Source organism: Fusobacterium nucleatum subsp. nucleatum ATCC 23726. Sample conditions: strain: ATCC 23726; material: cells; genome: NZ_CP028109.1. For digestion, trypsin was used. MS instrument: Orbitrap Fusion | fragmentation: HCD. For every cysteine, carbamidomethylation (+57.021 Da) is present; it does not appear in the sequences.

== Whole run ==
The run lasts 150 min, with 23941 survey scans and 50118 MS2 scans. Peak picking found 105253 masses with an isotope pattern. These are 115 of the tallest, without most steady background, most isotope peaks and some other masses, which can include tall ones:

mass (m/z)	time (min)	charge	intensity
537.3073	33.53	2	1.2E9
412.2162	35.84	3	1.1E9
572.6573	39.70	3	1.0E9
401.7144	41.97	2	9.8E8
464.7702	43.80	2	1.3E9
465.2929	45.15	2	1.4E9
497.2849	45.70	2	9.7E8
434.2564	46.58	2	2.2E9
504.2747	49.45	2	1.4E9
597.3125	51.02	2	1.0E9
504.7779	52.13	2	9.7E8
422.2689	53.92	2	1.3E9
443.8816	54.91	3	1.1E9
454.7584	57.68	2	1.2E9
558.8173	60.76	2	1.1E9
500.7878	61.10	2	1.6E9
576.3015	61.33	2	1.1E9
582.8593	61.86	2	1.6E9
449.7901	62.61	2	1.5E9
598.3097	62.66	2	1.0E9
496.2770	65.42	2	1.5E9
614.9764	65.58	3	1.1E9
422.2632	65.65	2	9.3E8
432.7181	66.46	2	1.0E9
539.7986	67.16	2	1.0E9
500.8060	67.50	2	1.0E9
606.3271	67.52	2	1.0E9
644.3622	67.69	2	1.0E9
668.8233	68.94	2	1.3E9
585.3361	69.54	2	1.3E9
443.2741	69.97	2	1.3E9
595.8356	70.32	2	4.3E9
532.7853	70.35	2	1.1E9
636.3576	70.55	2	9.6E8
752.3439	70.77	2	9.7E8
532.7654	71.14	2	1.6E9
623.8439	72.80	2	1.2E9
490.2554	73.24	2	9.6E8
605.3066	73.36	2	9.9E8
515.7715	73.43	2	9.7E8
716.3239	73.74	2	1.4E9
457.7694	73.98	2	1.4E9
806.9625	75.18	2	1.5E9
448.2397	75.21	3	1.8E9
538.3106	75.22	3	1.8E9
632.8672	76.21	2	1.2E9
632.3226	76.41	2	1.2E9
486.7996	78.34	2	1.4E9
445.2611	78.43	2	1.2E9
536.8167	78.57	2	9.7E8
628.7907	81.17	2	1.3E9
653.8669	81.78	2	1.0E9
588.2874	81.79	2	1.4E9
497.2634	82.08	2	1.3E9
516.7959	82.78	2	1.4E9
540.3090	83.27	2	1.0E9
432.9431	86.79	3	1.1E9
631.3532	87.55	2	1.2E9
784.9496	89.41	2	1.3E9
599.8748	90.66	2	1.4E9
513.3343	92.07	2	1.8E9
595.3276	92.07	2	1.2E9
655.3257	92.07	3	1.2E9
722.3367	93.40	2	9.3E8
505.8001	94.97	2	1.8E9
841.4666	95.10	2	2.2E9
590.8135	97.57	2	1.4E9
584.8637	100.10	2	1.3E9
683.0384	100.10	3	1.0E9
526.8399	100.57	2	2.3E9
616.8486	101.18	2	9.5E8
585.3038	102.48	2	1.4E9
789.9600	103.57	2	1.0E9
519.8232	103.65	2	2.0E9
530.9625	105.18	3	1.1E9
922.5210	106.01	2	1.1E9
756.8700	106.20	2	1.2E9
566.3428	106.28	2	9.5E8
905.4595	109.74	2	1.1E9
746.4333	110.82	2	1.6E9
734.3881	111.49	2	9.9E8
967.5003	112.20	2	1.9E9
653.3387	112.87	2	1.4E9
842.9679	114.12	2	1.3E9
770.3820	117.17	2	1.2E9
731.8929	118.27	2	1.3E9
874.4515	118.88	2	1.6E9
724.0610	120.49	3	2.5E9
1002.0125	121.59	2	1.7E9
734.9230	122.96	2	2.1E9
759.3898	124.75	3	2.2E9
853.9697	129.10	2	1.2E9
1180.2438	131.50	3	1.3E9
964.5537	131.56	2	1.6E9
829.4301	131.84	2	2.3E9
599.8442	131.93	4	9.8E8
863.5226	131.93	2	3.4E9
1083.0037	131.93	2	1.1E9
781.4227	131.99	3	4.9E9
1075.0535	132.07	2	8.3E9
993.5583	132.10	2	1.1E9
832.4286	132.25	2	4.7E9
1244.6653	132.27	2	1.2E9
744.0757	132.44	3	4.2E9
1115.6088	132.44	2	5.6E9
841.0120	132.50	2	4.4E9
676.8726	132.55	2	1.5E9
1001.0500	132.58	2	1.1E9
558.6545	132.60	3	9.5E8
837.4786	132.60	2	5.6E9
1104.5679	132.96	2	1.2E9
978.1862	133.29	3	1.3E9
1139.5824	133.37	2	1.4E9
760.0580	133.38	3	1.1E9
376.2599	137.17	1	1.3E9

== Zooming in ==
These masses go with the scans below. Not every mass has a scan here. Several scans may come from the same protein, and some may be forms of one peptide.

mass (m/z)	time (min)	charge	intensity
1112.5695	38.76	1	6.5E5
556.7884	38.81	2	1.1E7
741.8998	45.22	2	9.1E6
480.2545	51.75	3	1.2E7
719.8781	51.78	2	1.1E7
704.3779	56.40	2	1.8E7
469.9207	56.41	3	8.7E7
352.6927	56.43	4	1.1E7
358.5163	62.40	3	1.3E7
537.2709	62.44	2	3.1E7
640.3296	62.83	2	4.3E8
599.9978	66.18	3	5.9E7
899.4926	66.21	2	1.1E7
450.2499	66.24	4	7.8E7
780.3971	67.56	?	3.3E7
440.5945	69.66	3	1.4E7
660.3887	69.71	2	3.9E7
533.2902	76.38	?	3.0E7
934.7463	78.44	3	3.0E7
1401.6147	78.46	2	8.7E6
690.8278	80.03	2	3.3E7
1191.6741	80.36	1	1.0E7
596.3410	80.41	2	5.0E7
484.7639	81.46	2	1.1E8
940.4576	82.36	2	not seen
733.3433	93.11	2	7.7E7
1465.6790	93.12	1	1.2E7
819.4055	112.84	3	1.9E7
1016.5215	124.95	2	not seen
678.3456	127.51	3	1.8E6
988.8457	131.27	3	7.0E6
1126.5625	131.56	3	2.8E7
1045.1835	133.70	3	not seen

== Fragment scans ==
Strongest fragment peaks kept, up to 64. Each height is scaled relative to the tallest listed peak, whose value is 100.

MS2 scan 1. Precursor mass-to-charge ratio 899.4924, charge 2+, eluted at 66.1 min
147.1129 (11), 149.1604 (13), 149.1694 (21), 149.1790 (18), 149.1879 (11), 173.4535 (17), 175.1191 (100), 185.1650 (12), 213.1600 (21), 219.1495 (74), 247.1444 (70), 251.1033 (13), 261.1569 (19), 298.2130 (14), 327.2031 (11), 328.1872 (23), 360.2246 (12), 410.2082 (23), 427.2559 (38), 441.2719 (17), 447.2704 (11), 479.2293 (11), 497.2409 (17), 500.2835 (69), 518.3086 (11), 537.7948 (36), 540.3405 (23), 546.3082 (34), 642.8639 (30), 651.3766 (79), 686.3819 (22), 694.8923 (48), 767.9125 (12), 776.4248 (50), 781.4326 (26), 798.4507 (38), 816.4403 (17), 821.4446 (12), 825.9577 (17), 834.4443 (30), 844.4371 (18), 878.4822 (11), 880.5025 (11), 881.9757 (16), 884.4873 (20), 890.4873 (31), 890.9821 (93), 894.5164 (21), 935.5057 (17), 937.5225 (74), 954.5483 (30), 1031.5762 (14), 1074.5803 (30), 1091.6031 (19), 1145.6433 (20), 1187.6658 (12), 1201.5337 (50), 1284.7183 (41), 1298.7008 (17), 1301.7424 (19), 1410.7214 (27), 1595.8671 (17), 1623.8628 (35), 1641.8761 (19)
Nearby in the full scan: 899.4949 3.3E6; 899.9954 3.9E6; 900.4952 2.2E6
Fragment ions: y1 (175.1191) | y4 (500.2835) | y9 (954.5483) | y10 (1091.6031) | y10²⁺ (546.3082) | y12 (1301.7424) | y12²⁺ (651.3766) | y13²⁺ (694.8923) | y14²⁺ (776.4248) | y15²⁺ (825.9577) | b2 (247.1444) | b3 (410.2082) | b4 (497.2409) | b7 (844.4371) | b12 (1298.7008) | b15 (1623.8628) | y7-NH3 (781.4326) | y8-NH3 (880.5025) | y9-NH3 (937.5225) | y10-NH3 (1074.5803) | y10-NH3²⁺ (537.7948) | y11-NH3 (1187.6658) | y12-NH3 (1284.7183) | y12-NH3²⁺ (642.8639) | y13-NH3²⁺ (686.3819) | y14-NH3²⁺ (767.9125) | b4-H2O (479.2293) | a2 (219.1495) | a7 (816.4403) | a15 (1595.8671) | precursor-H2O²⁺ (890.4873) | precursor-NH3²⁺ (890.9821) | int(YS) (251.1033)
Top hit: FVYSPLHGVAARPVER
Estimated probability: 0.99
Protein: Phosphoglucomutase/phosphomannomutase, alpha/beta/alpha domain II (pgm, D5RAG9)

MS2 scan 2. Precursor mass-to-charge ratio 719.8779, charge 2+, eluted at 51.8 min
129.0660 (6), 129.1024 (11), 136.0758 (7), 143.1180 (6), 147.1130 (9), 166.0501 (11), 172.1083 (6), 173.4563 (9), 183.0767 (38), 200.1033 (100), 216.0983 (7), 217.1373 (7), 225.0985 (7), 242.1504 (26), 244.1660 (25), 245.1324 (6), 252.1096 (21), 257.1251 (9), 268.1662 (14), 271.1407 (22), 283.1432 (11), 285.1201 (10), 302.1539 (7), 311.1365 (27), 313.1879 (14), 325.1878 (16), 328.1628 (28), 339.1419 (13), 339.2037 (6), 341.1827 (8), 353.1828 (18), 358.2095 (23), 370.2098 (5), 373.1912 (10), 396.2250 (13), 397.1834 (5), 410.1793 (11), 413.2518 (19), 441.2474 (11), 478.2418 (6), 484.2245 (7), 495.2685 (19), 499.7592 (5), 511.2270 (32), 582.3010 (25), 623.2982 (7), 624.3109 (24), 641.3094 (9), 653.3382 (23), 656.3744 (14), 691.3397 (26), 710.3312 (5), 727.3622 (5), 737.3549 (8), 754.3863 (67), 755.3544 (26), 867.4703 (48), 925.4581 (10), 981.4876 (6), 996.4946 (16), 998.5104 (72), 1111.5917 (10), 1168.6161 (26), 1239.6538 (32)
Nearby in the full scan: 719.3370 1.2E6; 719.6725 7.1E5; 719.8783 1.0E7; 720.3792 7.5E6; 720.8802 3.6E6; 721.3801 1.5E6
Fragment ions: y1 (147.1130) | y2 (244.1660) | y3 (358.2095) | y4 (495.2685) | y5 (582.3010) | y6 (653.3382) | y7 (754.3863) | y8 (867.4703) | y9 (998.5104) | y9²⁺ (499.7592) | y10 (1111.5917) | y11 (1168.6161) | y12 (1239.6538) | b2 (200.1033) | b3 (271.1407) | b4 (328.1628) | b5 (441.2474) | y1-H2O (129.1024) | y3-NH3 (341.1827) | y4-NH3 (478.2418) | y7-NH3 (737.3549) | y9-NH3 (981.4876) | b2-NH3 (183.0767) | b4-NH3 (311.1365) | a2 (172.1083) | a5 (413.2518) | int(AG) (129.0660) | int(IM-CO) (217.1373) | int(SH) (225.0985) | int(AGI) (242.1504) | int(IM) (245.1324) | int(HN) (252.1096) | int(QAG) (257.1251) | int(GIM) (302.1539) | int(SHN) (339.1419) | int(QAGI) (370.2098) | int(AGIM) (373.1912) | int(TASH) (397.1834) | int(ASHN) (410.1793)
Top hit: AQAGIMITASHNPK
Estimated probability: 0.99
Protein: Phosphoglucomutase/phosphomannomutase, alpha/beta/alpha domain II (pgm, D5RAG9)

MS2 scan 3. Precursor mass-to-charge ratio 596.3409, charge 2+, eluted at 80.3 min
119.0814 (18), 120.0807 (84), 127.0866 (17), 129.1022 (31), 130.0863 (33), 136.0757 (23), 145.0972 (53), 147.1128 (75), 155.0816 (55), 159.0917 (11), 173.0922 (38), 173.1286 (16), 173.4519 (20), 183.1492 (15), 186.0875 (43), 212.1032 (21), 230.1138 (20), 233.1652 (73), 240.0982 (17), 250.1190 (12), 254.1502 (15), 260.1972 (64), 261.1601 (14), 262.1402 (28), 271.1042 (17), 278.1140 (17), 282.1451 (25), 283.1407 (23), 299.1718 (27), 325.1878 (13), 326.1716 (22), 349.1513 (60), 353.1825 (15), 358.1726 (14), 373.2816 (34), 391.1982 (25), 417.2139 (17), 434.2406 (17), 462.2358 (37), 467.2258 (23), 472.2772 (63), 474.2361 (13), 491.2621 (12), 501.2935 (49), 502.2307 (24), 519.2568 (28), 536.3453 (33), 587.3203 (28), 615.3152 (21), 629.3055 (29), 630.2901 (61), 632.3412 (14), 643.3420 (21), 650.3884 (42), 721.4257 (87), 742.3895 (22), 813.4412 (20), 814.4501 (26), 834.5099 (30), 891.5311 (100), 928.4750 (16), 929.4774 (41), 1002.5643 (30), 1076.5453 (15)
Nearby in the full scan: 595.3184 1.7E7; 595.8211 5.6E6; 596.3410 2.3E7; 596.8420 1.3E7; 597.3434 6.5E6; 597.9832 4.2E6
Fragment ions: y1 (147.1128) | y2 (260.1972) | y3 (373.2816) | y4 (536.3453) | y5 (650.3884) | y6 (721.4257) | y7 (834.5099) | y8 (891.5311) | b2 (173.0922) | b4 (358.1726) | y1-H2O (129.1022) | y1-NH3 (130.0863) | y9-NH3 (1002.5643) | b2-H2O (155.0816) | b3-H2O (283.1407) | a2 (145.0972) | int(QGL) (299.1718) | int(ANY) (349.1513) | int(NYI) (391.1982) | int(LANY) (462.2358) | imm(Y) (136.0757)
Top hit: ATQGLANYIIK
Estimated probability: 0.99
Protein: Phosphoglucomutase/phosphomannomutase, alpha/beta/alpha domain II (pgm, D5RAG9)

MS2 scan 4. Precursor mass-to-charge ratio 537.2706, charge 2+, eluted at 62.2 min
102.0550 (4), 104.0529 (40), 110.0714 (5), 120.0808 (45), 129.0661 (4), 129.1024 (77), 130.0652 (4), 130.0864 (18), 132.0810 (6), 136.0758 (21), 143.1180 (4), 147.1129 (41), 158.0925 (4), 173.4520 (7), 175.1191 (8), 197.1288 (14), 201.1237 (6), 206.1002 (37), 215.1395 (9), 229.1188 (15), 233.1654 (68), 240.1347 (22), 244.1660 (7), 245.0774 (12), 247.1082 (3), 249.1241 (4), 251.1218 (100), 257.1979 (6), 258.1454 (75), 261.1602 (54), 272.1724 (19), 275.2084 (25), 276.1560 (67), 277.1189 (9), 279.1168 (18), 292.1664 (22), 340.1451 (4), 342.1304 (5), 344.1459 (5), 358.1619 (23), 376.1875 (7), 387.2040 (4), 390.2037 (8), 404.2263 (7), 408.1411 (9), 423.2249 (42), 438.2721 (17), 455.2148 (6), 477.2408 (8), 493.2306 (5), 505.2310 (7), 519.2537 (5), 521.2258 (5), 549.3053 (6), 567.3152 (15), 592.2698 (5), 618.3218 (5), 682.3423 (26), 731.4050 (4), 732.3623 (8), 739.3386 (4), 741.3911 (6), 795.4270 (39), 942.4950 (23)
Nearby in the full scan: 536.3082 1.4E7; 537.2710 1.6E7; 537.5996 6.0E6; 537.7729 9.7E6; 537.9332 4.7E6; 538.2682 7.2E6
Fragment ions: y1 (147.1129) | y2 (275.2084) | y3 (438.2721) | y4 (567.3152) | y5 (682.3423) | y6 (795.4270) | y7 (942.4950) | b2 (279.1168) | y1-H2O (129.1024) | y1-NH3 (130.0864) | y2-H2O (257.1979) | y4-H2O (549.3053) | b7-H2O²⁺ (455.2148) | a2 (251.1218) | int(LDE) (358.1619) | int(FLD) (376.1875) | int(DEY) (408.1411) | int(FLDE) (505.2310) | int(LDEY) (521.2258) | imm(E) (102.0550) | imm(M) (104.0529) | imm(F) (120.0808) | imm(Y) (136.0758)
Top hit: MFLDEYKK
Estimated probability: 0.99
Protein: Phosphoglucomutase/phosphomannomutase, alpha/beta/alpha domain II (pgm, D5RAG9)

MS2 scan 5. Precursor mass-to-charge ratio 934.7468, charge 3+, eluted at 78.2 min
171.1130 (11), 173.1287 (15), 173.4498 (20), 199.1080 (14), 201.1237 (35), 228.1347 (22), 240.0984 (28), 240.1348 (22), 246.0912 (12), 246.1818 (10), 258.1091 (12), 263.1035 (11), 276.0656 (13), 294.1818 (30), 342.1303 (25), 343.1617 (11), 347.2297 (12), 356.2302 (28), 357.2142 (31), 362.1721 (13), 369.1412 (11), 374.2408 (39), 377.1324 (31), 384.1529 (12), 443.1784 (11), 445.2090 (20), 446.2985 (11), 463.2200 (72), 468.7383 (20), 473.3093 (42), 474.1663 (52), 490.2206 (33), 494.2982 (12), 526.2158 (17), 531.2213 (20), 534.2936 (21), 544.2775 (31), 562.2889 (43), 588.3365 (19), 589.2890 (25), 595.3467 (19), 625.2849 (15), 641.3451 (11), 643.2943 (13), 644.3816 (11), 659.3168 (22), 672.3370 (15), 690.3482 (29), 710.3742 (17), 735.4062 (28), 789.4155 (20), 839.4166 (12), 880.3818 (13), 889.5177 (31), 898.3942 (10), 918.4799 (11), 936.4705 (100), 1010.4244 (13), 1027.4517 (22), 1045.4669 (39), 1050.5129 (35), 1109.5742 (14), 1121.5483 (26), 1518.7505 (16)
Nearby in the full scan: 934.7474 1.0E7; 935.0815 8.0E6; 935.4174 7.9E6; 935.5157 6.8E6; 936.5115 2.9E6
Fragment ions: y2 (294.1818) | y4 (494.2982) | y5 (595.3467) | y6 (710.3742) | y7 (839.4166) | y8 (936.4705) | y8²⁺ (468.7383) | y9 (1050.5129) | y10 (1121.5483) | b2 (258.1091) | b8 (898.3942) | b9 (1045.4669) | b2-H2O (240.0984) | b3-H2O (369.1412) | b8-H2O (880.3818) | b9-H2O (1027.4517) | int(PED) (342.1303) | int(PDGN) (384.1529) | int(PEDT) (443.1784) | int(PTCD) (474.1663) | int(PDGNF) (531.2213) | int(PEDTTV) (643.2943)
Top hit: EQEKPDGNFPTCDYANPEDTTVFK
Estimated probability: 0.90
Protein: Phosphoglucomutase/phosphomannomutase, alpha/beta/alpha domain II (pgm, D5RAG9)

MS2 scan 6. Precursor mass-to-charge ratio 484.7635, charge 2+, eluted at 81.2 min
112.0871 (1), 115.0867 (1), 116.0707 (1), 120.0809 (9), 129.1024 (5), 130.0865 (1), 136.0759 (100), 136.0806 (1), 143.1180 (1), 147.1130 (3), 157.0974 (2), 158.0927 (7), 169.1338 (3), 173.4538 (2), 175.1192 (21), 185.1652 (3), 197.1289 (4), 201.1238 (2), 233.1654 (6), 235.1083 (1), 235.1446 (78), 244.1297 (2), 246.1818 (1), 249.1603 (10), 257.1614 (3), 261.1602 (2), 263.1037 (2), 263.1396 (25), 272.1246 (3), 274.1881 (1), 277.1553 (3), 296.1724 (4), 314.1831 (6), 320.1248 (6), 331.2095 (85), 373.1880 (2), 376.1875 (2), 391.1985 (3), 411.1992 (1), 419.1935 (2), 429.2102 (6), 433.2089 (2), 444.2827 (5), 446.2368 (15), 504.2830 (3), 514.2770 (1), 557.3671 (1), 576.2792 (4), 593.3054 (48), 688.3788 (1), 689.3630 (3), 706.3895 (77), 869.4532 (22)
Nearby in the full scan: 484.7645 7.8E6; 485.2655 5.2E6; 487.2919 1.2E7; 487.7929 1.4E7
Fragment ions: y1 (175.1192) | y2 (274.1881) | y3 (331.2095) | y4 (446.2368) | y5 (593.3054) | y6 (706.3895) | y7 (869.4532) | b2 (263.1396) | y1-NH3 (158.0927) | y2-NH3 (257.1614) | y3-NH3 (314.1831) | y4-NH3 (429.2102) | y5-NH3 (576.2792) | y6-H2O (688.3788) | y6-NH3 (689.3630) | a2 (235.1446) | int(GV-CO) (129.1024) | int(GV) (157.0974) | int(LF-CO) (233.1654) | int(FD-CO) (235.1083) | int(YL-CO) (249.1603) | int(LF) (261.1602) | int(FD) (263.1037) | int(DGV) (272.1246) | int(YL) (277.1553) | int(FDG) (320.1248) | int(LFD) (376.1875) | int(FDGV) (419.1935) | int(LFDG) (433.2089) | imm(R-NH3) (112.0871) | imm(F) (120.0809) | imm(Y) (136.0759)
Top hit: VYLFDGVR
Estimated probability: 0.99
Protein: Phosphoglucomutase/phosphomannomutase, alpha/beta/alpha domain II (pgm, D5RAG9)

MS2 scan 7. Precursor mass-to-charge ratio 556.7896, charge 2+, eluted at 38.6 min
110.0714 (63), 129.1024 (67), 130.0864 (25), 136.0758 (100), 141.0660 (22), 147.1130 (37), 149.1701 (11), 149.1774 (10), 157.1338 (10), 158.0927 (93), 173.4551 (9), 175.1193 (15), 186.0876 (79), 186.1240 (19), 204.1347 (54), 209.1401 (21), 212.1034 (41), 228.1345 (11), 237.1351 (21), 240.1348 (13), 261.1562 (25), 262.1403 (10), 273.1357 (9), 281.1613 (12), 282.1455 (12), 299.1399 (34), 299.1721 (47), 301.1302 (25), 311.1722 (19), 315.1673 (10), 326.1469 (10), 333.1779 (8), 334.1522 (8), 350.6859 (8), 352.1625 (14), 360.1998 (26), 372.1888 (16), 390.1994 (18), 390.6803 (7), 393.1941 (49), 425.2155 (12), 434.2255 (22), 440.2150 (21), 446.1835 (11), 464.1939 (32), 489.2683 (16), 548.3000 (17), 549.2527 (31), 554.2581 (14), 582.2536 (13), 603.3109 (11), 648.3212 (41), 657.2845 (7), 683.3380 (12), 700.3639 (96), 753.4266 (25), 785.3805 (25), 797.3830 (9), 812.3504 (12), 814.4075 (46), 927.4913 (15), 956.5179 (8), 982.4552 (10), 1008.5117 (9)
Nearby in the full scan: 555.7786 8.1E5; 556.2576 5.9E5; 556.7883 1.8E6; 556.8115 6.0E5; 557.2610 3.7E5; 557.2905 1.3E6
Fragment ions: y1 (147.1130) | y2 (261.1562) | y3 (390.1994) | y4 (489.2683) | y5 (603.3109) | y6 (700.3639) | y6²⁺ (350.6859) | y7 (814.4075) | y8 (927.4913) | b2 (186.0876) | b3 (299.1721) | y1-H2O (129.1024) | y1-NH3 (130.0864) | y3-H2O (372.1888) | y6-NH3 (683.3380) | y7-NH3 (797.3830) | b3-H2O (281.1613) | b3-NH3 (282.1455) | a2 (158.0927) | int(PNV) (311.1722) | int(NPN) (326.1469) | int(NPNV) (425.2155) | int(PNVE) (440.2150) | int(PNVEN) (554.2581)
Top hit: NAINPNVENK
Estimated probability: 0.99
Protein: Phosphoglucomutase/phosphomannomutase, alpha/beta/alpha domain II (pgm, D5RAG9)
Probable second peptide in the scan: YYHVDTEGK (2+), giving y2 (204.1347) | y3 (333.1779) | y4 (434.2255) | b3 (464.1939) | y5 (549.2527) | y6 (648.3212) | y7 (785.3805)

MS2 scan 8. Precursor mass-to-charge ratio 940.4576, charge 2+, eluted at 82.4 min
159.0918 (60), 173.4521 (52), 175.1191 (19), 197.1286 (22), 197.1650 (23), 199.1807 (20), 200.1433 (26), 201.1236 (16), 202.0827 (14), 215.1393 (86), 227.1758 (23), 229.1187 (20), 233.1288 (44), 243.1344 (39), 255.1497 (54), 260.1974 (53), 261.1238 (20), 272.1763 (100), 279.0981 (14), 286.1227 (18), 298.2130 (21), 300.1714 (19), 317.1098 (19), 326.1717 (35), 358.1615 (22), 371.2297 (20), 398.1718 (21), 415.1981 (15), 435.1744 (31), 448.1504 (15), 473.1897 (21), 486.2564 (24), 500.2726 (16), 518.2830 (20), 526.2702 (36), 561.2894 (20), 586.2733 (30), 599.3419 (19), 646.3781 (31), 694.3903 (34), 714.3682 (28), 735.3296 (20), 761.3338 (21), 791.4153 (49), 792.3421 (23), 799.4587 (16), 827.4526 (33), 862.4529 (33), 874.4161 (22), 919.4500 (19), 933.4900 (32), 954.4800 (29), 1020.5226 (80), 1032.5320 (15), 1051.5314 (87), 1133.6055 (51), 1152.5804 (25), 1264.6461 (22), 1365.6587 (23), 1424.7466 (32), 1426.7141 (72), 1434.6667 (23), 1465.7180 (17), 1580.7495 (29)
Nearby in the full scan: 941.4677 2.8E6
Fragment ions: y2 (260.1974) | y4 (518.2830) | y5 (646.3781) | y7 (862.4529) | y8 (933.4900) | y9 (1020.5226) | y10 (1133.6055) | y11 (1264.6461) | y13 (1465.7180) | y14 (1580.7495) | b2 (300.1714) | b3 (415.1981) | y3-H2O (371.2297) | y4-H2O (500.2726) | a2 (272.1763) | int(DSN) (317.1098) | int(DSNM) (448.1504) | imm(W) (159.0918)
Top hit: WLDSNMLSASEKEELK
Estimated probability: 0.99
Protein: Phosphoglucomutase/phosphomannomutase, alpha/beta/alpha domain II (pgm, D5RAG9)

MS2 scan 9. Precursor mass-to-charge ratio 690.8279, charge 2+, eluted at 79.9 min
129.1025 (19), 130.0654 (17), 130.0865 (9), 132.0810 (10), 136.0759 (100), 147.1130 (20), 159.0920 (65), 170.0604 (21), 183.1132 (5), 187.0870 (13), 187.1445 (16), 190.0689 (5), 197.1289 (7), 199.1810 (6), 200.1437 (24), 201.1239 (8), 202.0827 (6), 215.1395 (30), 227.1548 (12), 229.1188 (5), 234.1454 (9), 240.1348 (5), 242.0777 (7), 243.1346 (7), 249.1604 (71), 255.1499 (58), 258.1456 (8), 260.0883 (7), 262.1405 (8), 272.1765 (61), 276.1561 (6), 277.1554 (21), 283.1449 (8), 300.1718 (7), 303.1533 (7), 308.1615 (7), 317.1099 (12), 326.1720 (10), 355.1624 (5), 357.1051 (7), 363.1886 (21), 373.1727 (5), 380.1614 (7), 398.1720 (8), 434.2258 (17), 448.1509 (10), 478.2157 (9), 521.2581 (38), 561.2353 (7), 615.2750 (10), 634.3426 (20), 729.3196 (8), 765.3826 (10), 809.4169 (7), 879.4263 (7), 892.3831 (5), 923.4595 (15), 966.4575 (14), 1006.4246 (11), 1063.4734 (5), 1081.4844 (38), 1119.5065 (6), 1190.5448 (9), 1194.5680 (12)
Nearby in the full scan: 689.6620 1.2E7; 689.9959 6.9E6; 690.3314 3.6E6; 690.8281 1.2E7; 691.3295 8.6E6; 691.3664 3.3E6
Relative to scan 8, the neutral mass is about 499.26 Da lighter. Recurring here: scan 8's b2. Moved by the same mass: that scan's y5 to 147.1130 (y1 here), y7 to 363.1886 (y3 here), y8 to 434.2258 (y4 here), y9 to 521.2581 (y5 here), y10 to 634.3426 (y6 here).
Fragment ions: y1 (147.1130) | y2 (276.1561) | y3 (363.1886) | y4 (434.2258) | y5 (521.2581) | y6 (634.3426) | y7 (765.3826) | y8 (879.4263) | y9 (966.4575) | y10 (1081.4844) | y11 (1194.5680) | b2 (300.1718) | y1-H2O (129.1025) | y1-NH3 (130.0865) | y2-H2O (258.1456) | y10-H2O (1063.4734) | a2 (272.1765) | int(DSN) (317.1099) | int(DSNM) (448.1509) | imm(W) (159.0920)
Top hit: WLDSNMLSASEK
Estimated probability: 0.99
Protein: Phosphoglucomutase/phosphomannomutase, alpha/beta/alpha domain II (pgm, D5RAG9)

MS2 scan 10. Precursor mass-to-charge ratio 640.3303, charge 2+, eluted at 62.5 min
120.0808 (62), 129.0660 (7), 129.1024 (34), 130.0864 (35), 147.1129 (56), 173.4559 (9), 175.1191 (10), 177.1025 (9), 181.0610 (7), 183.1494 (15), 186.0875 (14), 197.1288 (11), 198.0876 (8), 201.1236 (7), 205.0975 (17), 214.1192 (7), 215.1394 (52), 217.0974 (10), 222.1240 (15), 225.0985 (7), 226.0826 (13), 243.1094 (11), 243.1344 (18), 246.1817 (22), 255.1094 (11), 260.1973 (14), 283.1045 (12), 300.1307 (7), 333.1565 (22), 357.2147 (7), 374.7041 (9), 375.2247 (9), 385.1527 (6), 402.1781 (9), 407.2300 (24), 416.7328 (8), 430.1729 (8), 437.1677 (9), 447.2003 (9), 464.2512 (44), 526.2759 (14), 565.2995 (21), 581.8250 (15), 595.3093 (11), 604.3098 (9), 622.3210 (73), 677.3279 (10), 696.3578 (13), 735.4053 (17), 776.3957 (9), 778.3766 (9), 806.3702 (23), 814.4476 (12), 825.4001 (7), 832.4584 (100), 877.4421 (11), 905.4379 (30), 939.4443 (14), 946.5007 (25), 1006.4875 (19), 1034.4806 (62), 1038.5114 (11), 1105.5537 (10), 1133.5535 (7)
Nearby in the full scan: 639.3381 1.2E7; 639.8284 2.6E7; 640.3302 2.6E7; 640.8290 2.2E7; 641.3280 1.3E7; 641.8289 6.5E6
Fragment ions: y1 (147.1129) | y2 (246.1817) | y3 (375.2247) | y8²⁺ (526.2759) | b6 (776.3957) | b7 (905.4379) | b8 (1034.4806) | b9 (1133.5535) | y1-H2O (129.1024) | y1-NH3 (130.0864) | y3-H2O (357.2147) | a2 (201.1236) | a7 (877.4421) | a8 (1006.4875) | a9 (1105.5537)
Top hit: LDDRYIEEVK
Estimated probability: 0.90
Protein: Phosphoglucomutase/phosphomannomutase, alpha/beta/alpha domain II (pgm, D5RAG9)
Probable second peptide in the scan: FGQNPIGTGPYK (2+), giving b2 (205.0975) | b3 (333.1565) | y3 (407.2300) | b4 (447.2003) | y4 (464.2512) | y5 (565.2995) | y6 (622.3210) | y7 (735.4053) | y8 (832.4584) | y9 (946.5007)

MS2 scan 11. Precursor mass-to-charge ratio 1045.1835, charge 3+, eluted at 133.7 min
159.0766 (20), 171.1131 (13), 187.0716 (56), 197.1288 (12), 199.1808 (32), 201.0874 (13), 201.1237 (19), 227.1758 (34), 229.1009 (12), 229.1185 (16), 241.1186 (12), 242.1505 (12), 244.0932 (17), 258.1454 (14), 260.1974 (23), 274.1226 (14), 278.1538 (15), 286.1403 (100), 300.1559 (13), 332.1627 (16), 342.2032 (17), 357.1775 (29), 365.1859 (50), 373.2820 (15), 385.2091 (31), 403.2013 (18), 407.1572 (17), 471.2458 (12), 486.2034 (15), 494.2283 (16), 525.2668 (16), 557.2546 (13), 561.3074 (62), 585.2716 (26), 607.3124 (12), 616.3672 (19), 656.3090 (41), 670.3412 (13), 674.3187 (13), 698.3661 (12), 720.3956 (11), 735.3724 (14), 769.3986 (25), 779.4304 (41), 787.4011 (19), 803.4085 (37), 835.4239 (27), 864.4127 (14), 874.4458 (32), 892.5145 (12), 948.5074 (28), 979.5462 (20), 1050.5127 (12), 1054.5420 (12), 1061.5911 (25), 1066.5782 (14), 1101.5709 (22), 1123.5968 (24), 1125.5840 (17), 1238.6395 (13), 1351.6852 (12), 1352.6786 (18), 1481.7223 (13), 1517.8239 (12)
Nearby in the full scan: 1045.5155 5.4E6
Fragment ions: y2 (260.1974) | y3 (373.2820) | y5 (616.3672) | y6 (779.4304) | y7 (892.5145) | y8 (979.5462) | y9 (1066.5782) | y10 (1123.5968) | y12 (1351.6852) | b2 (187.0716) | b3 (286.1403) | b4 (385.2091) | b7 (674.3187) | b6-H2O (525.2668) | b7-H2O (656.3090) | a2 (159.0766) | a3 (258.1454) | int(NEI) (357.1775) | int(YNE) (407.1572) | y12+i (1352.6786)
Top hit: DAVVASMVIAEM[Oxidation]ATTFENNGSSIYNEIIK
Estimated probability: 0.85
Lower-ranked matches: something else (confidence 0.15)
Protein: a variant or close relative of Phosphoglucomutase/phosphomannomutase, alpha/beta/alpha domain II (pgm, D5RAG9)
Probable second peptide in the scan: LIDEVGAENIAYVCLAVTVNLAGGQPVSMK (3+), giving b2 (227.1758) | y2 (278.1538) | b3 (342.2032) | y3 (365.1859) | b4 (471.2458) | y5 (561.3074) | y8 (803.4085) | y9 (874.4458) | b10 (1054.5420) | y11 (1101.5709) | b11 (1125.5840)

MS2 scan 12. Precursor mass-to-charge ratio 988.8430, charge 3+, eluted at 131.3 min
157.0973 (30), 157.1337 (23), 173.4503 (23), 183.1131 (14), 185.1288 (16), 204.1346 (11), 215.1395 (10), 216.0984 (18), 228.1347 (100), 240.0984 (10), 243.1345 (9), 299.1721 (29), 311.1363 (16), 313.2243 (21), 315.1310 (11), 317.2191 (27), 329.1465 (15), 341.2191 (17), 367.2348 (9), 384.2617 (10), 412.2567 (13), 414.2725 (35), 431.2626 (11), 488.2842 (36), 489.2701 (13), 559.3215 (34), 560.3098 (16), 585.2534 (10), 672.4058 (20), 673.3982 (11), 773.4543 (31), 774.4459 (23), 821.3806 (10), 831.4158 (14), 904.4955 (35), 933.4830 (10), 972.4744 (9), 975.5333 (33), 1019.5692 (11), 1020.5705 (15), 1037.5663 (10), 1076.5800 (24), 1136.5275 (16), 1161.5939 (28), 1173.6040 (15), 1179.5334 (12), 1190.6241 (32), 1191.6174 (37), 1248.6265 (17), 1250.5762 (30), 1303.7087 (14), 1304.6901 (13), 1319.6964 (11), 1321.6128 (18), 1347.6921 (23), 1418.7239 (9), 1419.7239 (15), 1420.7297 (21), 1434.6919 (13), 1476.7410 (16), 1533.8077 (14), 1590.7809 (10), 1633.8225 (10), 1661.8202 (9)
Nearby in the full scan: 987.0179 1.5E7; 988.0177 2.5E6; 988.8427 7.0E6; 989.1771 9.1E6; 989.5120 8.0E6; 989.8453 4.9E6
Fragment ions: y3 (317.2191) | y4 (431.2626) | y5 (488.2842) | y6 (559.3215) | y7 (672.4058) | y8 (773.4543) | y9 (904.4955) | y10 (975.5333) | y11 (1076.5800) | y12 (1190.6241) | y13 (1303.7087) | b2 (157.0973) | b3 (228.1347) | b4 (341.2191) | b5 (412.2567) | b9 (933.4830) | b11 (1161.5939) | b12 (1248.6265) | b13 (1347.6921) | b14 (1476.7410) | b15 (1590.7809) | b16 (1661.8202) | b16²⁺ (831.4158) | y12-NH3 (1173.6040) | a4 (313.2243) | a5 (384.2617) | a13 (1319.6964) | a16 (1633.8225) | int(AI-CO) (157.1337) | int(AI) (185.1288) | int(TL) (215.1395) | int(NT) (216.0984) | int(NAL) (299.1721) | int(ENA) (315.1310) | y12+i (1191.6174)
Top hit: GVAIAYDSRLDSVENALNTAMTLAGNGIK
Estimated probability: 0.50
Lower-ranked matches: GVAIAYDSRLDSVENAINTAMTLAGNGIK (confidence 0.50)
Protein: Phosphoglucomutase/phosphomannomutase, alpha/beta/alpha domain II (pgm, D5RAG9)

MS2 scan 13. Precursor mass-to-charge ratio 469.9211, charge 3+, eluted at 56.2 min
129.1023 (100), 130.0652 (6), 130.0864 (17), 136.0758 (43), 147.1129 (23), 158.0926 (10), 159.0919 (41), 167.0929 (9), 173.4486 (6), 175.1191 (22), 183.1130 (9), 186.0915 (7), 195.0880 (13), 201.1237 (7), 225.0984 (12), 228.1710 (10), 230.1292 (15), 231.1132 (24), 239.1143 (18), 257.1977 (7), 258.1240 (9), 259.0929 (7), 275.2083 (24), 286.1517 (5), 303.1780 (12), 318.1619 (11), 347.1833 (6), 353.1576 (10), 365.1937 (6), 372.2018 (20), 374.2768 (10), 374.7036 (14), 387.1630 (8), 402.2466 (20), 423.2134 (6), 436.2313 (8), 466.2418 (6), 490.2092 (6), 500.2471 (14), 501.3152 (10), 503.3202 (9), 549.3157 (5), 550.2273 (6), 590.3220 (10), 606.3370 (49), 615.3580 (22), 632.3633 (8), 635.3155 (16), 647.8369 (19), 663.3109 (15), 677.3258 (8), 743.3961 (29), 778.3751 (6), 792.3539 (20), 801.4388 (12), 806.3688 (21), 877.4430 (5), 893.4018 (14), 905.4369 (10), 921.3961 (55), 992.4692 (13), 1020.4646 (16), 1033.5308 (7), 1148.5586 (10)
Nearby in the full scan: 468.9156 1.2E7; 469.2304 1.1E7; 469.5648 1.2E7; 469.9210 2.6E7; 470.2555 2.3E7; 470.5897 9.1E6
Relative to scan 10, the neutral mass is about 128.10 Da heavier. Recurring here: that scan's b7 and y1. Moved by the same mass, divided by the ion's charge: scan 10's y2 to 374.2768 (y3 here), y3 to 503.3202 (y4 here), y8²⁺ to 590.3220 (y9²⁺ here).
Fragment ions: y1 (147.1129) | y2 (275.2083) | y3 (374.2768) | y4 (503.3202) | y5 (632.3633) | y9²⁺ (590.3220) | y10²⁺ (647.8369) | b4 (500.2471) | b5 (663.3109) | b7 (905.4369) | y1-H2O (129.1023) | y1-NH3 (130.0864) | y2-H2O (257.1977) | a2 (201.1237) | a5 (635.3155) | a7 (877.4430) | int(DDR) (387.1630) | int(DDRY) (550.2273) | imm(Y) (136.0758)
Top hit: LDDRYIEEVKK
Estimated probability: 0.99
Protein: Phosphoglucomutase/phosphomannomutase, alpha/beta/alpha domain II (pgm, D5RAG9)
Probable second peptide in the scan: THNLHWNVVGAR (3+), giving y1 (175.1191) | b2 (239.1143) | y3 (303.1780) | b3 (353.1576) | y4 (402.2466) | b4 (466.2418) | y5 (501.3152) | y6 (615.3580) | y7 (801.4388)

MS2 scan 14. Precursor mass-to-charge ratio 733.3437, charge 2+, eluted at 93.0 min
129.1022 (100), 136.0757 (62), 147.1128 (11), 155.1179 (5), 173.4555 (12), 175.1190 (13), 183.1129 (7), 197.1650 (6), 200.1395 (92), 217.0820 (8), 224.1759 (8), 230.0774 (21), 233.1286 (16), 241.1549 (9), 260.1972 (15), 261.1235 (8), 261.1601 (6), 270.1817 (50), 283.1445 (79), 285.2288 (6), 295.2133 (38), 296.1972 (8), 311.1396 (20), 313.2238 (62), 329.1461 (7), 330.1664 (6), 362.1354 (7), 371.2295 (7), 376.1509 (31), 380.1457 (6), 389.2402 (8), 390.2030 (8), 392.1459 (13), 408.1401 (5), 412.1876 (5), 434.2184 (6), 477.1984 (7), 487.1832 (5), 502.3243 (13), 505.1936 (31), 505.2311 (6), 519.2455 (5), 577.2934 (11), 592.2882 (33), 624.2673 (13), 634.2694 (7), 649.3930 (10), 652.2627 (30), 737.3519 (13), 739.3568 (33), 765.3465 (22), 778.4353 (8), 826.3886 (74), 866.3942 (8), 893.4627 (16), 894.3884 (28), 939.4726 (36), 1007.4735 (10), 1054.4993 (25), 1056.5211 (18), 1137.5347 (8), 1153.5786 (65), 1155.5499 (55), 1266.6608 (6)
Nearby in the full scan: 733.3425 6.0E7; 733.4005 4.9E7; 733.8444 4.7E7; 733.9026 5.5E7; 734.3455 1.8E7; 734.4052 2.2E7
Fragment ions: y1 (175.1190) | y4 (434.2184) | y6 (592.2882) | y7 (739.3568) | y8 (826.3886) | y9 (939.4726) | y10 (1054.4993) | y11 (1155.5499) | b2 (311.1396) | b3 (412.1876) | y10-NH3²⁺ (519.2455) | y11-H2O (1137.5347) | a2 (283.1445) | int(TDL) (330.1664) | int(YTD-H2O) (362.1354) | int(YTD) (380.1457) | imm(Y) (136.0757)
Top hit: FYTDLSFGTAGMR
Estimated probability: 0.99
Protein: Phosphoglucomutase/phosphomannomutase, alpha/beta/alpha domain II (pgm, D5RAG9)
Probable second peptide in the scan: AKIPYDEFLEIK (2+), giving y1 (147.1128) | b2 (200.1395) | y2 (260.1972) | b3 (313.2238) | y3 (389.2402) | y4 (502.3243) | y5 (649.3930) | y6 (778.4353) | y7 (893.4627) | y8 (1056.5211) | y9 (1153.5786) | y10 (1266.6608)

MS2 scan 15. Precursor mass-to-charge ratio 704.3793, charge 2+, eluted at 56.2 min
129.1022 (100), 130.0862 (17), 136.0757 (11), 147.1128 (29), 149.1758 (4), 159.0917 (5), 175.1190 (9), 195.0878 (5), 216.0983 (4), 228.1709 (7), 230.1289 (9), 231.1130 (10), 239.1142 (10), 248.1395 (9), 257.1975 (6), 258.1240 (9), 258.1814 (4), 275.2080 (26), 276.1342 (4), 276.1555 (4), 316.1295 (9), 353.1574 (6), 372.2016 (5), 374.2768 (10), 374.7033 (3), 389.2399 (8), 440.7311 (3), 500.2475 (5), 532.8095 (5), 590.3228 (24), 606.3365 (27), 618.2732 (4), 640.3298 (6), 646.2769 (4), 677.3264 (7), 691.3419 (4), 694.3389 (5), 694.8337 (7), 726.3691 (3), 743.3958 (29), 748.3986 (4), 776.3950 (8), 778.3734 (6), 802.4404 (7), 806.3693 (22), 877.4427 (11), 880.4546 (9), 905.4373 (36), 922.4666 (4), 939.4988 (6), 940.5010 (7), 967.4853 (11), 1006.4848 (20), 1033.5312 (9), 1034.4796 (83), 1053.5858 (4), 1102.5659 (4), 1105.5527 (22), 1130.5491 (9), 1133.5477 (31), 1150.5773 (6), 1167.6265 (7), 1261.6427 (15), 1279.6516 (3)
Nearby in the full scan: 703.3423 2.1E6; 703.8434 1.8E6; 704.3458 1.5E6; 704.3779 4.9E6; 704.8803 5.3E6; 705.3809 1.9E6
The same neutral mass as scan 13, at another charge and at about the same time. Shared peaks include that scan's b4, b7, y1, y2, y3 and y9²⁺.
Fragment ions: y1 (147.1128) | y2 (275.2080) | y3 (374.2768) | y8²⁺ (532.8095) | y9²⁺ (590.3228) | b4 (500.2475) | b6 (776.3950) | b7 (905.4373) | b8 (1034.4796) | b9 (1133.5477) | b10 (1261.6427) | y1-H2O (129.1022) | y1-NH3 (130.0862) | y2-H2O (257.1975) | y2-NH3 (258.1814) | a6 (748.3986) | a7 (877.4427) | a8 (1006.4848) | a9 (1105.5527) | imm(Y) (136.0757)
Top hit: LDDRYIEEVKK
Estimated probability: 0.99
Protein: Phosphoglucomutase/phosphomannomutase, alpha/beta/alpha domain II (pgm, D5RAG9)
Probable second peptide in the scan: QFYSHHGLNFR (2+), giving y1 (175.1190) | b2 (276.1342) | y5 (606.3365) | y6 (743.3958) | y7 (880.4546) | y8 (967.4853) | y9 (1130.5491)

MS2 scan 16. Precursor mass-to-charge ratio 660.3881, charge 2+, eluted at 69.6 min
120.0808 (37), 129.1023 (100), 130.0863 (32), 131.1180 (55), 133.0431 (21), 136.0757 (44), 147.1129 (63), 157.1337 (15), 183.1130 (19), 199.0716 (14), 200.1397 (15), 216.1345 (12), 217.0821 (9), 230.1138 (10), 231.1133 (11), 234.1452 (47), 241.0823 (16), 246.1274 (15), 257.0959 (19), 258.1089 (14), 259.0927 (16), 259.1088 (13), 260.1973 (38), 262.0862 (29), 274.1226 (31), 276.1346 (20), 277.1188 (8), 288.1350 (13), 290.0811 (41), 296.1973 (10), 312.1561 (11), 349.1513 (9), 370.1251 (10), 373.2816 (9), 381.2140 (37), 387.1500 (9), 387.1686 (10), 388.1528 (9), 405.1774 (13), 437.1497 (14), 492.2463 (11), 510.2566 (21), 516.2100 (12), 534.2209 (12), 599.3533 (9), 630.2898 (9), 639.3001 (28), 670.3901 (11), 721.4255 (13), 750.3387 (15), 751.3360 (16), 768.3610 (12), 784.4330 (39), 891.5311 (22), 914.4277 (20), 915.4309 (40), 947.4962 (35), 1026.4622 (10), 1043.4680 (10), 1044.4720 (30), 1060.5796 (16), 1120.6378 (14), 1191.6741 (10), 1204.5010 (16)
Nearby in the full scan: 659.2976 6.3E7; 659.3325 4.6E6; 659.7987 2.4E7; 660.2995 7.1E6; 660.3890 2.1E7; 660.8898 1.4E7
Relative to scan 3, this peptide measures about 128.09 Da heavier. Recurring here: that scan's y1, y2, y3, y6 and y8.
Fragment ions: y1 (147.1129) | y2 (260.1973) | y3 (373.2816) | y6 (721.4255) | y8 (891.5311) | y10 (1120.6378) | y11 (1191.6741) | b2 (200.1397) | b6 (599.3533) | b7 (670.3901) | b8 (784.4330) | b9 (947.4962) | b10 (1060.5796) | y1-H2O (129.1023) | y1-NH3 (130.0863) | b2-NH3 (183.1130) | int(ANY) (349.1513) | imm(Y) (136.0757)
Top hit: KATQGLANYIIK
Estimated probability: 0.99
Protein: Phosphoglucomutase/phosphomannomutase, alpha/beta/alpha domain II (pgm, D5RAG9)
Probable second peptide in the scan: ICEFQEEFSK (2+), giving y2 (234.1452) | b2 (274.1226) | y3 (381.2140) | y4 (510.2566) | y5 (639.3001) | y7 (914.4277) | y8 (1043.4680)

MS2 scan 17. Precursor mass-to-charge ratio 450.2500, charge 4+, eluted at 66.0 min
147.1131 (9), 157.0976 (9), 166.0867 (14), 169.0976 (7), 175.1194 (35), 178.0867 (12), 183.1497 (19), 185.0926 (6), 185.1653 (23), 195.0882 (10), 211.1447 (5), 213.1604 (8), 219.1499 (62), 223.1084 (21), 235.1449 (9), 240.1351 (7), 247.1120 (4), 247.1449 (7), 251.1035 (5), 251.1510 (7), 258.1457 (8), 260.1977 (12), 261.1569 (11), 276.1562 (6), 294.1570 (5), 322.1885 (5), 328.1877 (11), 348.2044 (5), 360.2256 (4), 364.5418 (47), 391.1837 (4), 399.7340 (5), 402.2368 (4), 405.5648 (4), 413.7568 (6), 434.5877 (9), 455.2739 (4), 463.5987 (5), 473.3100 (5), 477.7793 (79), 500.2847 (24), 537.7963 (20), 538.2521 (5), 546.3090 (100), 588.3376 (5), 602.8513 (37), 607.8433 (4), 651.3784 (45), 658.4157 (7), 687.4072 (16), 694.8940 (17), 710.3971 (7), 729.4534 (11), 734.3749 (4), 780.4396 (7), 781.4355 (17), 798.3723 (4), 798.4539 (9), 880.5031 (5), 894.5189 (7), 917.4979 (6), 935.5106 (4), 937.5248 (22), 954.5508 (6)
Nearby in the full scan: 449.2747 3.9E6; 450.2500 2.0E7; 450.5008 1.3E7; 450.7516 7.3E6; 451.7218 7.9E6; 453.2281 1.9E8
Same neutral mass as scan 1, in a different charge state and at about the same time. Recurring here: that scan's b2, y1, y4, y9, y10²⁺, y12²⁺ and y13²⁺.
Fragment ions: y1 (175.1194) | y4 (500.2847) | y7 (798.4539) | y7²⁺ (399.7340) | y9 (954.5508) | y9²⁺ (477.7793) | y10²⁺ (546.3090) | y10³⁺ (364.5418) | y11²⁺ (602.8513) | y11³⁺ (402.2368) | y12²⁺ (651.3784) | y12³⁺ (434.5877) | y13²⁺ (694.8940) | y13³⁺ (463.5987) | b2 (247.1449) | y6-NH3 (710.3971) | y7-NH3 (781.4355) | y8-NH3 (880.5031) | y9-NH3 (937.5248) | y10-NH3²⁺ (537.7963) | a2 (219.1499) | int(GV) (157.0976) | int(PL-CO) (183.1497) | int(SP) (185.0926) | int(HG) (195.0882) | int(PL) (211.1447) | int(YS-CO) (223.1084) | int(YS) (251.1035) | int(LH) (251.1510) | int(HGV) (294.1570) | int(PLH) (348.2044)
Top hit: FVYSPLHGVAARPVER
Estimated probability: 0.99
Protein: Phosphoglucomutase/phosphomannomutase, alpha/beta/alpha domain II (pgm, D5RAG9)

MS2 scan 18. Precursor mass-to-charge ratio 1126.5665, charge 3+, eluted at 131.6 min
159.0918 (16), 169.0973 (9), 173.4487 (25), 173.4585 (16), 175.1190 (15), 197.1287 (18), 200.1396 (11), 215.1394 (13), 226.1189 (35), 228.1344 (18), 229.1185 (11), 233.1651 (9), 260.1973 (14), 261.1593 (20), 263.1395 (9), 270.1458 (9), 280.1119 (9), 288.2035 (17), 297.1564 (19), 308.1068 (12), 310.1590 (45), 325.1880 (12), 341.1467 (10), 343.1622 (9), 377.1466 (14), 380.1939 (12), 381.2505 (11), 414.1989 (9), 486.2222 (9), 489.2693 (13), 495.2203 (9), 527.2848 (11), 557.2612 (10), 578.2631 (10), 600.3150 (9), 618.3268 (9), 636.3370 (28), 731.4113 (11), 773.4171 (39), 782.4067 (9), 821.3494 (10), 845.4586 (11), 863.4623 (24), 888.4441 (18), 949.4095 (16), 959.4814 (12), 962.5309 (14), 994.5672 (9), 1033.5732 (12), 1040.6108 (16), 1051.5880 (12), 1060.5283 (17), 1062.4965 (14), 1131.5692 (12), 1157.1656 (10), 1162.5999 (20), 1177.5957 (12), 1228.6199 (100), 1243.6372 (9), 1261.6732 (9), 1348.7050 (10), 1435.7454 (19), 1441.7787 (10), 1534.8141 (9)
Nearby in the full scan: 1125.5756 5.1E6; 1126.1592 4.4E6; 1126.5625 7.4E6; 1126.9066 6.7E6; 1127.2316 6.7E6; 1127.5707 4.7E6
Fragment ions: y2 (260.1973) | y4 (489.2693) | y5 (636.3370) | y7 (863.4623) | y8 (962.5309) | y9 (1033.5732) | y10 (1162.5999) | y11 (1261.6732) | y12 (1348.7050) | y13 (1435.7454) | y14 (1534.8141) | b2 (263.1395) | b4 (578.2631) | b7 (821.3494) | b8 (949.4095) | b9 (1062.4965) | y5-H2O (618.3268) | y5-NH3²⁺ (310.1590) | y6-H2O (731.4113) | y7-H2O (845.4586) | int(PQA) (297.1564) | int(DPQ) (341.1467) | int(NDI) (343.1622) | int(FND) (377.1466) | int(EAVN) (414.1989) | imm(W) (159.0918)
Top hit: VYWEDGAQIVDPQATGIVSSVEAVNIFNDIK
Estimated probability: 0.99
Protein: Phosphoglucomutase/phosphomannomutase, alpha/beta/alpha domain II (pgm, D5RAG9)

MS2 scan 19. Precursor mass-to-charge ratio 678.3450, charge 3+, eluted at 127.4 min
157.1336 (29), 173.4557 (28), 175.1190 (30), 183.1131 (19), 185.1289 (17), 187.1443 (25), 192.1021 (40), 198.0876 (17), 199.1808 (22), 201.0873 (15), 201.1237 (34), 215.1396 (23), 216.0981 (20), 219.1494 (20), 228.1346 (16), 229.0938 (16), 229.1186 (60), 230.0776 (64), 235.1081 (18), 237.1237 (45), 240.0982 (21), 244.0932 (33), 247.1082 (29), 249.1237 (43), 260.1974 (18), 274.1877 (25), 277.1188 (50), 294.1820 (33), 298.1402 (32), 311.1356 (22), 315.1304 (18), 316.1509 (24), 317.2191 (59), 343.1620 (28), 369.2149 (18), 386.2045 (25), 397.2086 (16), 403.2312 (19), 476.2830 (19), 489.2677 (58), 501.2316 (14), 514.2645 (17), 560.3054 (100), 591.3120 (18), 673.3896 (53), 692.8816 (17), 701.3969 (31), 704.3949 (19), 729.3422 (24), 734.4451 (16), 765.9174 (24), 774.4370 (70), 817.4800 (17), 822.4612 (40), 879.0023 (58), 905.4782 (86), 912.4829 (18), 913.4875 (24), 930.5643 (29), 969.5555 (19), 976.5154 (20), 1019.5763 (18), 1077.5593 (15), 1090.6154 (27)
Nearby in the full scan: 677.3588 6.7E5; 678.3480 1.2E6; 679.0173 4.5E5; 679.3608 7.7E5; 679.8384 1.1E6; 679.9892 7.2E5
Fragment ions: y2 (260.1974) | y3 (317.2191) | y5 (489.2677) | y6 (560.3054) | y7 (673.3896) | y8 (774.4370) | y9 (905.4782) | y10 (976.5154) | y11 (1077.5593) | b2 (229.1186) | b3 (316.1509) | b7 (729.3422) | b3-H2O (298.1402) | b4-H2O (397.2086) | a2 (201.1237) | int(GN[Deamidated]G) (230.0776) | int(AGN[Deamidated]) (244.0932) | int(ENA) (315.1304) | int(VEN) (343.1620)
Top hit: LDSVENALNTAMTLAGN[Deamidated]GIK
Estimated probability: 0.50
Lower-ranked matches: LDSVENAINTAMTLAGN[Deamidated]GIK (confidence 0.50)
Protein: Phosphoglucomutase/phosphomannomutase, alpha/beta/alpha domain II (pgm, D5RAG9)

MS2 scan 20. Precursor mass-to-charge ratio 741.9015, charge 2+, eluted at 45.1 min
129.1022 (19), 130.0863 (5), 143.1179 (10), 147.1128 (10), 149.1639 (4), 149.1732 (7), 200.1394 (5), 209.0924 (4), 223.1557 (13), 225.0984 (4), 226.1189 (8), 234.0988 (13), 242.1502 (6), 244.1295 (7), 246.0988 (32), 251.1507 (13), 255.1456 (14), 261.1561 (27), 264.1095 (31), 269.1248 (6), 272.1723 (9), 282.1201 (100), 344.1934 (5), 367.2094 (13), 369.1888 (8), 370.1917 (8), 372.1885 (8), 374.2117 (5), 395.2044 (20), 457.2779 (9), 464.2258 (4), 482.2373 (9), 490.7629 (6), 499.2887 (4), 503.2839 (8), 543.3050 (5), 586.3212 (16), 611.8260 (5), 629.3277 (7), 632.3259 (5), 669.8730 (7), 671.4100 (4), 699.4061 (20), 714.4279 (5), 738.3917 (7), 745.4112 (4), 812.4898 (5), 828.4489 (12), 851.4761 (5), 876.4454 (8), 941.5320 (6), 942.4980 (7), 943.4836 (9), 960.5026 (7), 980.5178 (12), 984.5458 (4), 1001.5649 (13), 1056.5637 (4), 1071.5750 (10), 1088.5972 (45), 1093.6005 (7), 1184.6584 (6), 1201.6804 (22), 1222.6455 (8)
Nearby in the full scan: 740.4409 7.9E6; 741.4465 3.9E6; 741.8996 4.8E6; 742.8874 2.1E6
Fragment ions: y1 (147.1128) | y2 (261.1561) | y4 (503.2839) | y5 (632.3259) | y8 (942.4980) | y9 (1056.5637) | b8 (851.4761) | b9 (980.5178) | b9²⁺ (490.7629) | b11 (1222.6455) | b11²⁺ (611.8260) | y1-H2O (129.1022) | y1-NH3 (130.0863) | y2-NH3 (244.1295) | b2-NH3 (226.1189)
Top hit: KNAINPNVENKNK
Estimated probability: 0.90
Protein: a variant or close relative of Phosphoglucomutase/phosphomannomutase, alpha/beta/alpha domain II (pgm, D5RAG9)

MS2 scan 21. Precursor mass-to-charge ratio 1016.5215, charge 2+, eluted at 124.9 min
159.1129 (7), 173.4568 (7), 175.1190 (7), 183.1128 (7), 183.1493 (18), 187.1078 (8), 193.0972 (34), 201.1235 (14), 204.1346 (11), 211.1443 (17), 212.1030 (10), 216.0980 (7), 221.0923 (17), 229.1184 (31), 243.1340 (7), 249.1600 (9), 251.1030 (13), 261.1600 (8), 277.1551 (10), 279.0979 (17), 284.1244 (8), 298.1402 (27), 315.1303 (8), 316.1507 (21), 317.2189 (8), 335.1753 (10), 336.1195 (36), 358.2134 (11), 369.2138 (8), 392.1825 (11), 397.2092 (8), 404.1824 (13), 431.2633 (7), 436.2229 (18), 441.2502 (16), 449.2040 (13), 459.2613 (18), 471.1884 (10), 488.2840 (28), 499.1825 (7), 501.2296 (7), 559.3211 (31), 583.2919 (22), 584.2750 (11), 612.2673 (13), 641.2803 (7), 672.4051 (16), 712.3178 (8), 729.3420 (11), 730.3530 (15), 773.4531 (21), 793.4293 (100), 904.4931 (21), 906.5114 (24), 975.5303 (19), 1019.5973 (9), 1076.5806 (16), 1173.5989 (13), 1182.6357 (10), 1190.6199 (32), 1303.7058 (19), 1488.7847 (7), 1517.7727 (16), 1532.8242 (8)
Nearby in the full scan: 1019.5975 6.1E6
Fragment ions: y3 (317.2189) | y4 (431.2633) | y5 (488.2840) | y6 (559.3211) | y7 (672.4051) | y8 (773.4531) | y9 (904.4931) | y10 (975.5303) | y11 (1076.5806) | y12 (1190.6199) | y13 (1303.7058) | y15 (1488.7847) | b2 (229.1184) | b3 (316.1507) | b7 (729.3420) | y12-NH3 (1173.5989) | b3-H2O (298.1402) | b4-H2O (397.2092) | b6-NH3 (641.2803) | b7-NH3 (712.3178) | a2 (201.1235) | int(ENA) (315.1303)
Top hit: LDSVENALNTAMTLAGNGIK
Estimated probability: 0.50
Lower-ranked matches: LDSVENAINTAMTLAGNGIK (confidence 0.50)
Protein: Phosphoglucomutase/phosphomannomutase, alpha/beta/alpha domain II (pgm, D5RAG9)

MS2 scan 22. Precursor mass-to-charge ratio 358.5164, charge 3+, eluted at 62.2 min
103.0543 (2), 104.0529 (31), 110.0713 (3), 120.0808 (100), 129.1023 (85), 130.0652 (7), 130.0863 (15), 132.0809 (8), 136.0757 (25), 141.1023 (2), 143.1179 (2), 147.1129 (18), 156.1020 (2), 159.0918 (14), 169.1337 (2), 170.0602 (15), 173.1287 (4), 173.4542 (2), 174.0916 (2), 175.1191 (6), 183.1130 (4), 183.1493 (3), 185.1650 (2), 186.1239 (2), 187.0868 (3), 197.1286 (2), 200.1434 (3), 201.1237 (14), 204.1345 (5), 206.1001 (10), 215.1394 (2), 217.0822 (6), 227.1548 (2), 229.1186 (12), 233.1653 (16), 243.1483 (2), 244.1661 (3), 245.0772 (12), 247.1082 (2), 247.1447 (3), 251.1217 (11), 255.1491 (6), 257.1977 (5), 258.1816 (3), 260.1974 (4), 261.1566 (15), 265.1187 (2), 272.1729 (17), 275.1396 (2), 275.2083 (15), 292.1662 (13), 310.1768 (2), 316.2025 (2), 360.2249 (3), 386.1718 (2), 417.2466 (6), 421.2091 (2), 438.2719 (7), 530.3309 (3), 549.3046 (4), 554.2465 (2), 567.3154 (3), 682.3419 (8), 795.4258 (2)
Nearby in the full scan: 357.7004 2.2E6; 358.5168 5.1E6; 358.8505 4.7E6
Same neutral mass as scan 4, in a different charge state and at about the same time. Recurring here: that scan's y1, y2, y3, y4, y5 and y6.
Fragment ions: y1 (147.1129) | y2 (275.2083) | y3 (438.2719) | y4 (567.3154) | y5 (682.3419) | y6 (795.4258) | y1-H2O (129.1023) | y1-NH3 (130.0863) | y2-H2O (257.1977) | y2-NH3 (258.1816) | y4-H2O (549.3046) | a2 (251.1217) | int(LD-CO) (201.1237) | int(DE-CO) (217.0822) | int(LD) (229.1186) | int(DE) (245.0772) | int(YK) (292.1662) | int(EYK) (421.2091) | imm(M) (104.0529) | imm(F) (120.0808) | imm(Y) (136.0757)
Top hit: MFLDEYKK
Estimated probability: 0.99
Protein: Phosphoglucomutase/phosphomannomutase, alpha/beta/alpha domain II (pgm, D5RAG9)

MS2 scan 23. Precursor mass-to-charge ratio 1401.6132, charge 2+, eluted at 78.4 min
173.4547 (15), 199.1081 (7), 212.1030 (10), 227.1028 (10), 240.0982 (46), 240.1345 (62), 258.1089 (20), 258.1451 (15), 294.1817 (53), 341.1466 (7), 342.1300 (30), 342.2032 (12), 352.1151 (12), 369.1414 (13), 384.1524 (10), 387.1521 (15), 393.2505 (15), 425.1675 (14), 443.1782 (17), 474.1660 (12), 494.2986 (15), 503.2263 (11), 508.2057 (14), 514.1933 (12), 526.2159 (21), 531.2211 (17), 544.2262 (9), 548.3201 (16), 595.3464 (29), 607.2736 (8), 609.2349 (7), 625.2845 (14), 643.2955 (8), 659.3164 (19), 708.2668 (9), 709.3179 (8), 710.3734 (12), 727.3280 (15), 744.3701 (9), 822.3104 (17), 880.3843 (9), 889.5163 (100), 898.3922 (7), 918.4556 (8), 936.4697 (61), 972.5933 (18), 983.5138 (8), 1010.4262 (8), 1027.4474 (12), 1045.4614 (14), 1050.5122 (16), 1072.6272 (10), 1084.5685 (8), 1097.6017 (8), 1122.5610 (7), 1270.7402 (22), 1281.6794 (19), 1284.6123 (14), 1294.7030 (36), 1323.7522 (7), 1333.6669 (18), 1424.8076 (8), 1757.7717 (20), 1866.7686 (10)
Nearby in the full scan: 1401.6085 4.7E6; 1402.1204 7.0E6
The same neutral mass as scan 5, at another charge and at about the same time. Recurring here: that scan's b8, b9, y2, y4, y5, y6, y8 and y9.
Fragment ions: y2 (294.1817) | y3 (393.2505) | y4 (494.2986) | y5 (595.3464) | y6 (710.3734) | y8 (936.4697) | y9 (1050.5122) | y11 (1284.6123) | y15 (1757.7717) | b2 (258.1089) | b3 (387.1521) | b6 (727.3280) | b8 (898.3922) | b9 (1045.4614) | b16 (1866.7686) | y8-H2O (918.4556) | b2-H2O (240.0982) | b3-H2O (369.1414) | b6-H2O (709.3179) | b8-H2O (880.3843) | b9-H2O (1027.4474) | int(NPE) (341.1466) | int(PED) (342.1300) | int(PDGN) (384.1524) | int(PEDT) (443.1782) | int(PTCD) (474.1660) | int(PDGNF) (531.2211) | int(PEDTT) (544.2262) | int(PEDTTV) (643.2955) | int(PTCDYA) (708.2668)
Top hit: EQEKPDGNFPTCDYANPEDTTVFK
Estimated probability: 0.99
Protein: Phosphoglucomutase/phosphomannomutase, alpha/beta/alpha domain II (pgm, D5RAG9)

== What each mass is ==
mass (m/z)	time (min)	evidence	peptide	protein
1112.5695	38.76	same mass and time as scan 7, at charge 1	NAINPNVENK	pgm
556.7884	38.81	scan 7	NAINPNVENK	pgm
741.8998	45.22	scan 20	KNAINPNVENKNK	a variant or close relative of pgm
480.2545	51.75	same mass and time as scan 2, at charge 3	AQAGIMITASHNPK	pgm
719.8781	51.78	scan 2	AQAGIMITASHNPK	pgm
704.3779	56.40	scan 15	LDDRYIEEVKK	pgm
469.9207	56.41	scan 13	LDDRYIEEVKK	pgm
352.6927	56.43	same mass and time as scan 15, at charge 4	LDDRYIEEVKK	pgm
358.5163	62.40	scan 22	MFLDEYKK	pgm
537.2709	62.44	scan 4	MFLDEYKK	pgm
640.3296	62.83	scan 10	LDDRYIEEVK	pgm
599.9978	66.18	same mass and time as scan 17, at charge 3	FVYSPLHGVAARPVER	pgm
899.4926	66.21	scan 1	FVYSPLHGVAARPVER	pgm
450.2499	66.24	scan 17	FVYSPLHGVAARPVER	pgm
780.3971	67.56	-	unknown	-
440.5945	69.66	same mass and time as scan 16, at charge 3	KATQGLANYIIK	pgm
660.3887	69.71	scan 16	KATQGLANYIIK	pgm
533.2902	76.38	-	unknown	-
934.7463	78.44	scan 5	EQEKPDGNFPTCDYANPEDTTVFK	pgm
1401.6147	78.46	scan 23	EQEKPDGNFPTCDYANPEDTTVFK	pgm
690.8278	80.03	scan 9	WLDSNMLSASEK	pgm
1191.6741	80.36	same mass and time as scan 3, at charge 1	ATQGLANYIIK	pgm
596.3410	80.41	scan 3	ATQGLANYIIK	pgm
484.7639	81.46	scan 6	VYLFDGVR	pgm
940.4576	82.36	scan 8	WLDSNMLSASEKEELK	pgm
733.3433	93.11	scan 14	FYTDLSFGTAGMR	pgm
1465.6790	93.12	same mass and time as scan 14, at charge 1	FYTDLSFGTAGMR	pgm
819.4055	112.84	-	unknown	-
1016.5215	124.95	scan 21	LDSVENALNTAMTLAGNGIK (I or L uncertain)	pgm
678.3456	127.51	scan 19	LDSVENALNTAMTLAGN[Deamidated]GIK (I or L uncertain)	pgm
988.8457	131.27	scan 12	GVAIAYDSRLDSVENALNTAMTLAGNGIK (I or L uncertain)	pgm
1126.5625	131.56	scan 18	VYWEDGAQIVDPQATGIVSSVEAVNIFNDIK	pgm
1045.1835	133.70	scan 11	DAVVASMVIAEM[Oxidation]ATTFENNGSSIYNEIIK	a variant or close relative of pgm

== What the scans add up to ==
- Scans 1, 2, 3, 4, 5, 6, 7, 8, 9, 10, 11, 12, 13, 14, 15, 16, 17, 18, 19, 20, 21, 22 and 23: 18 peptides of Phosphoglucomutase/phosphomannomutase, alpha/beta/alpha domain II (pgm, D5RAG9) or of its close relatives.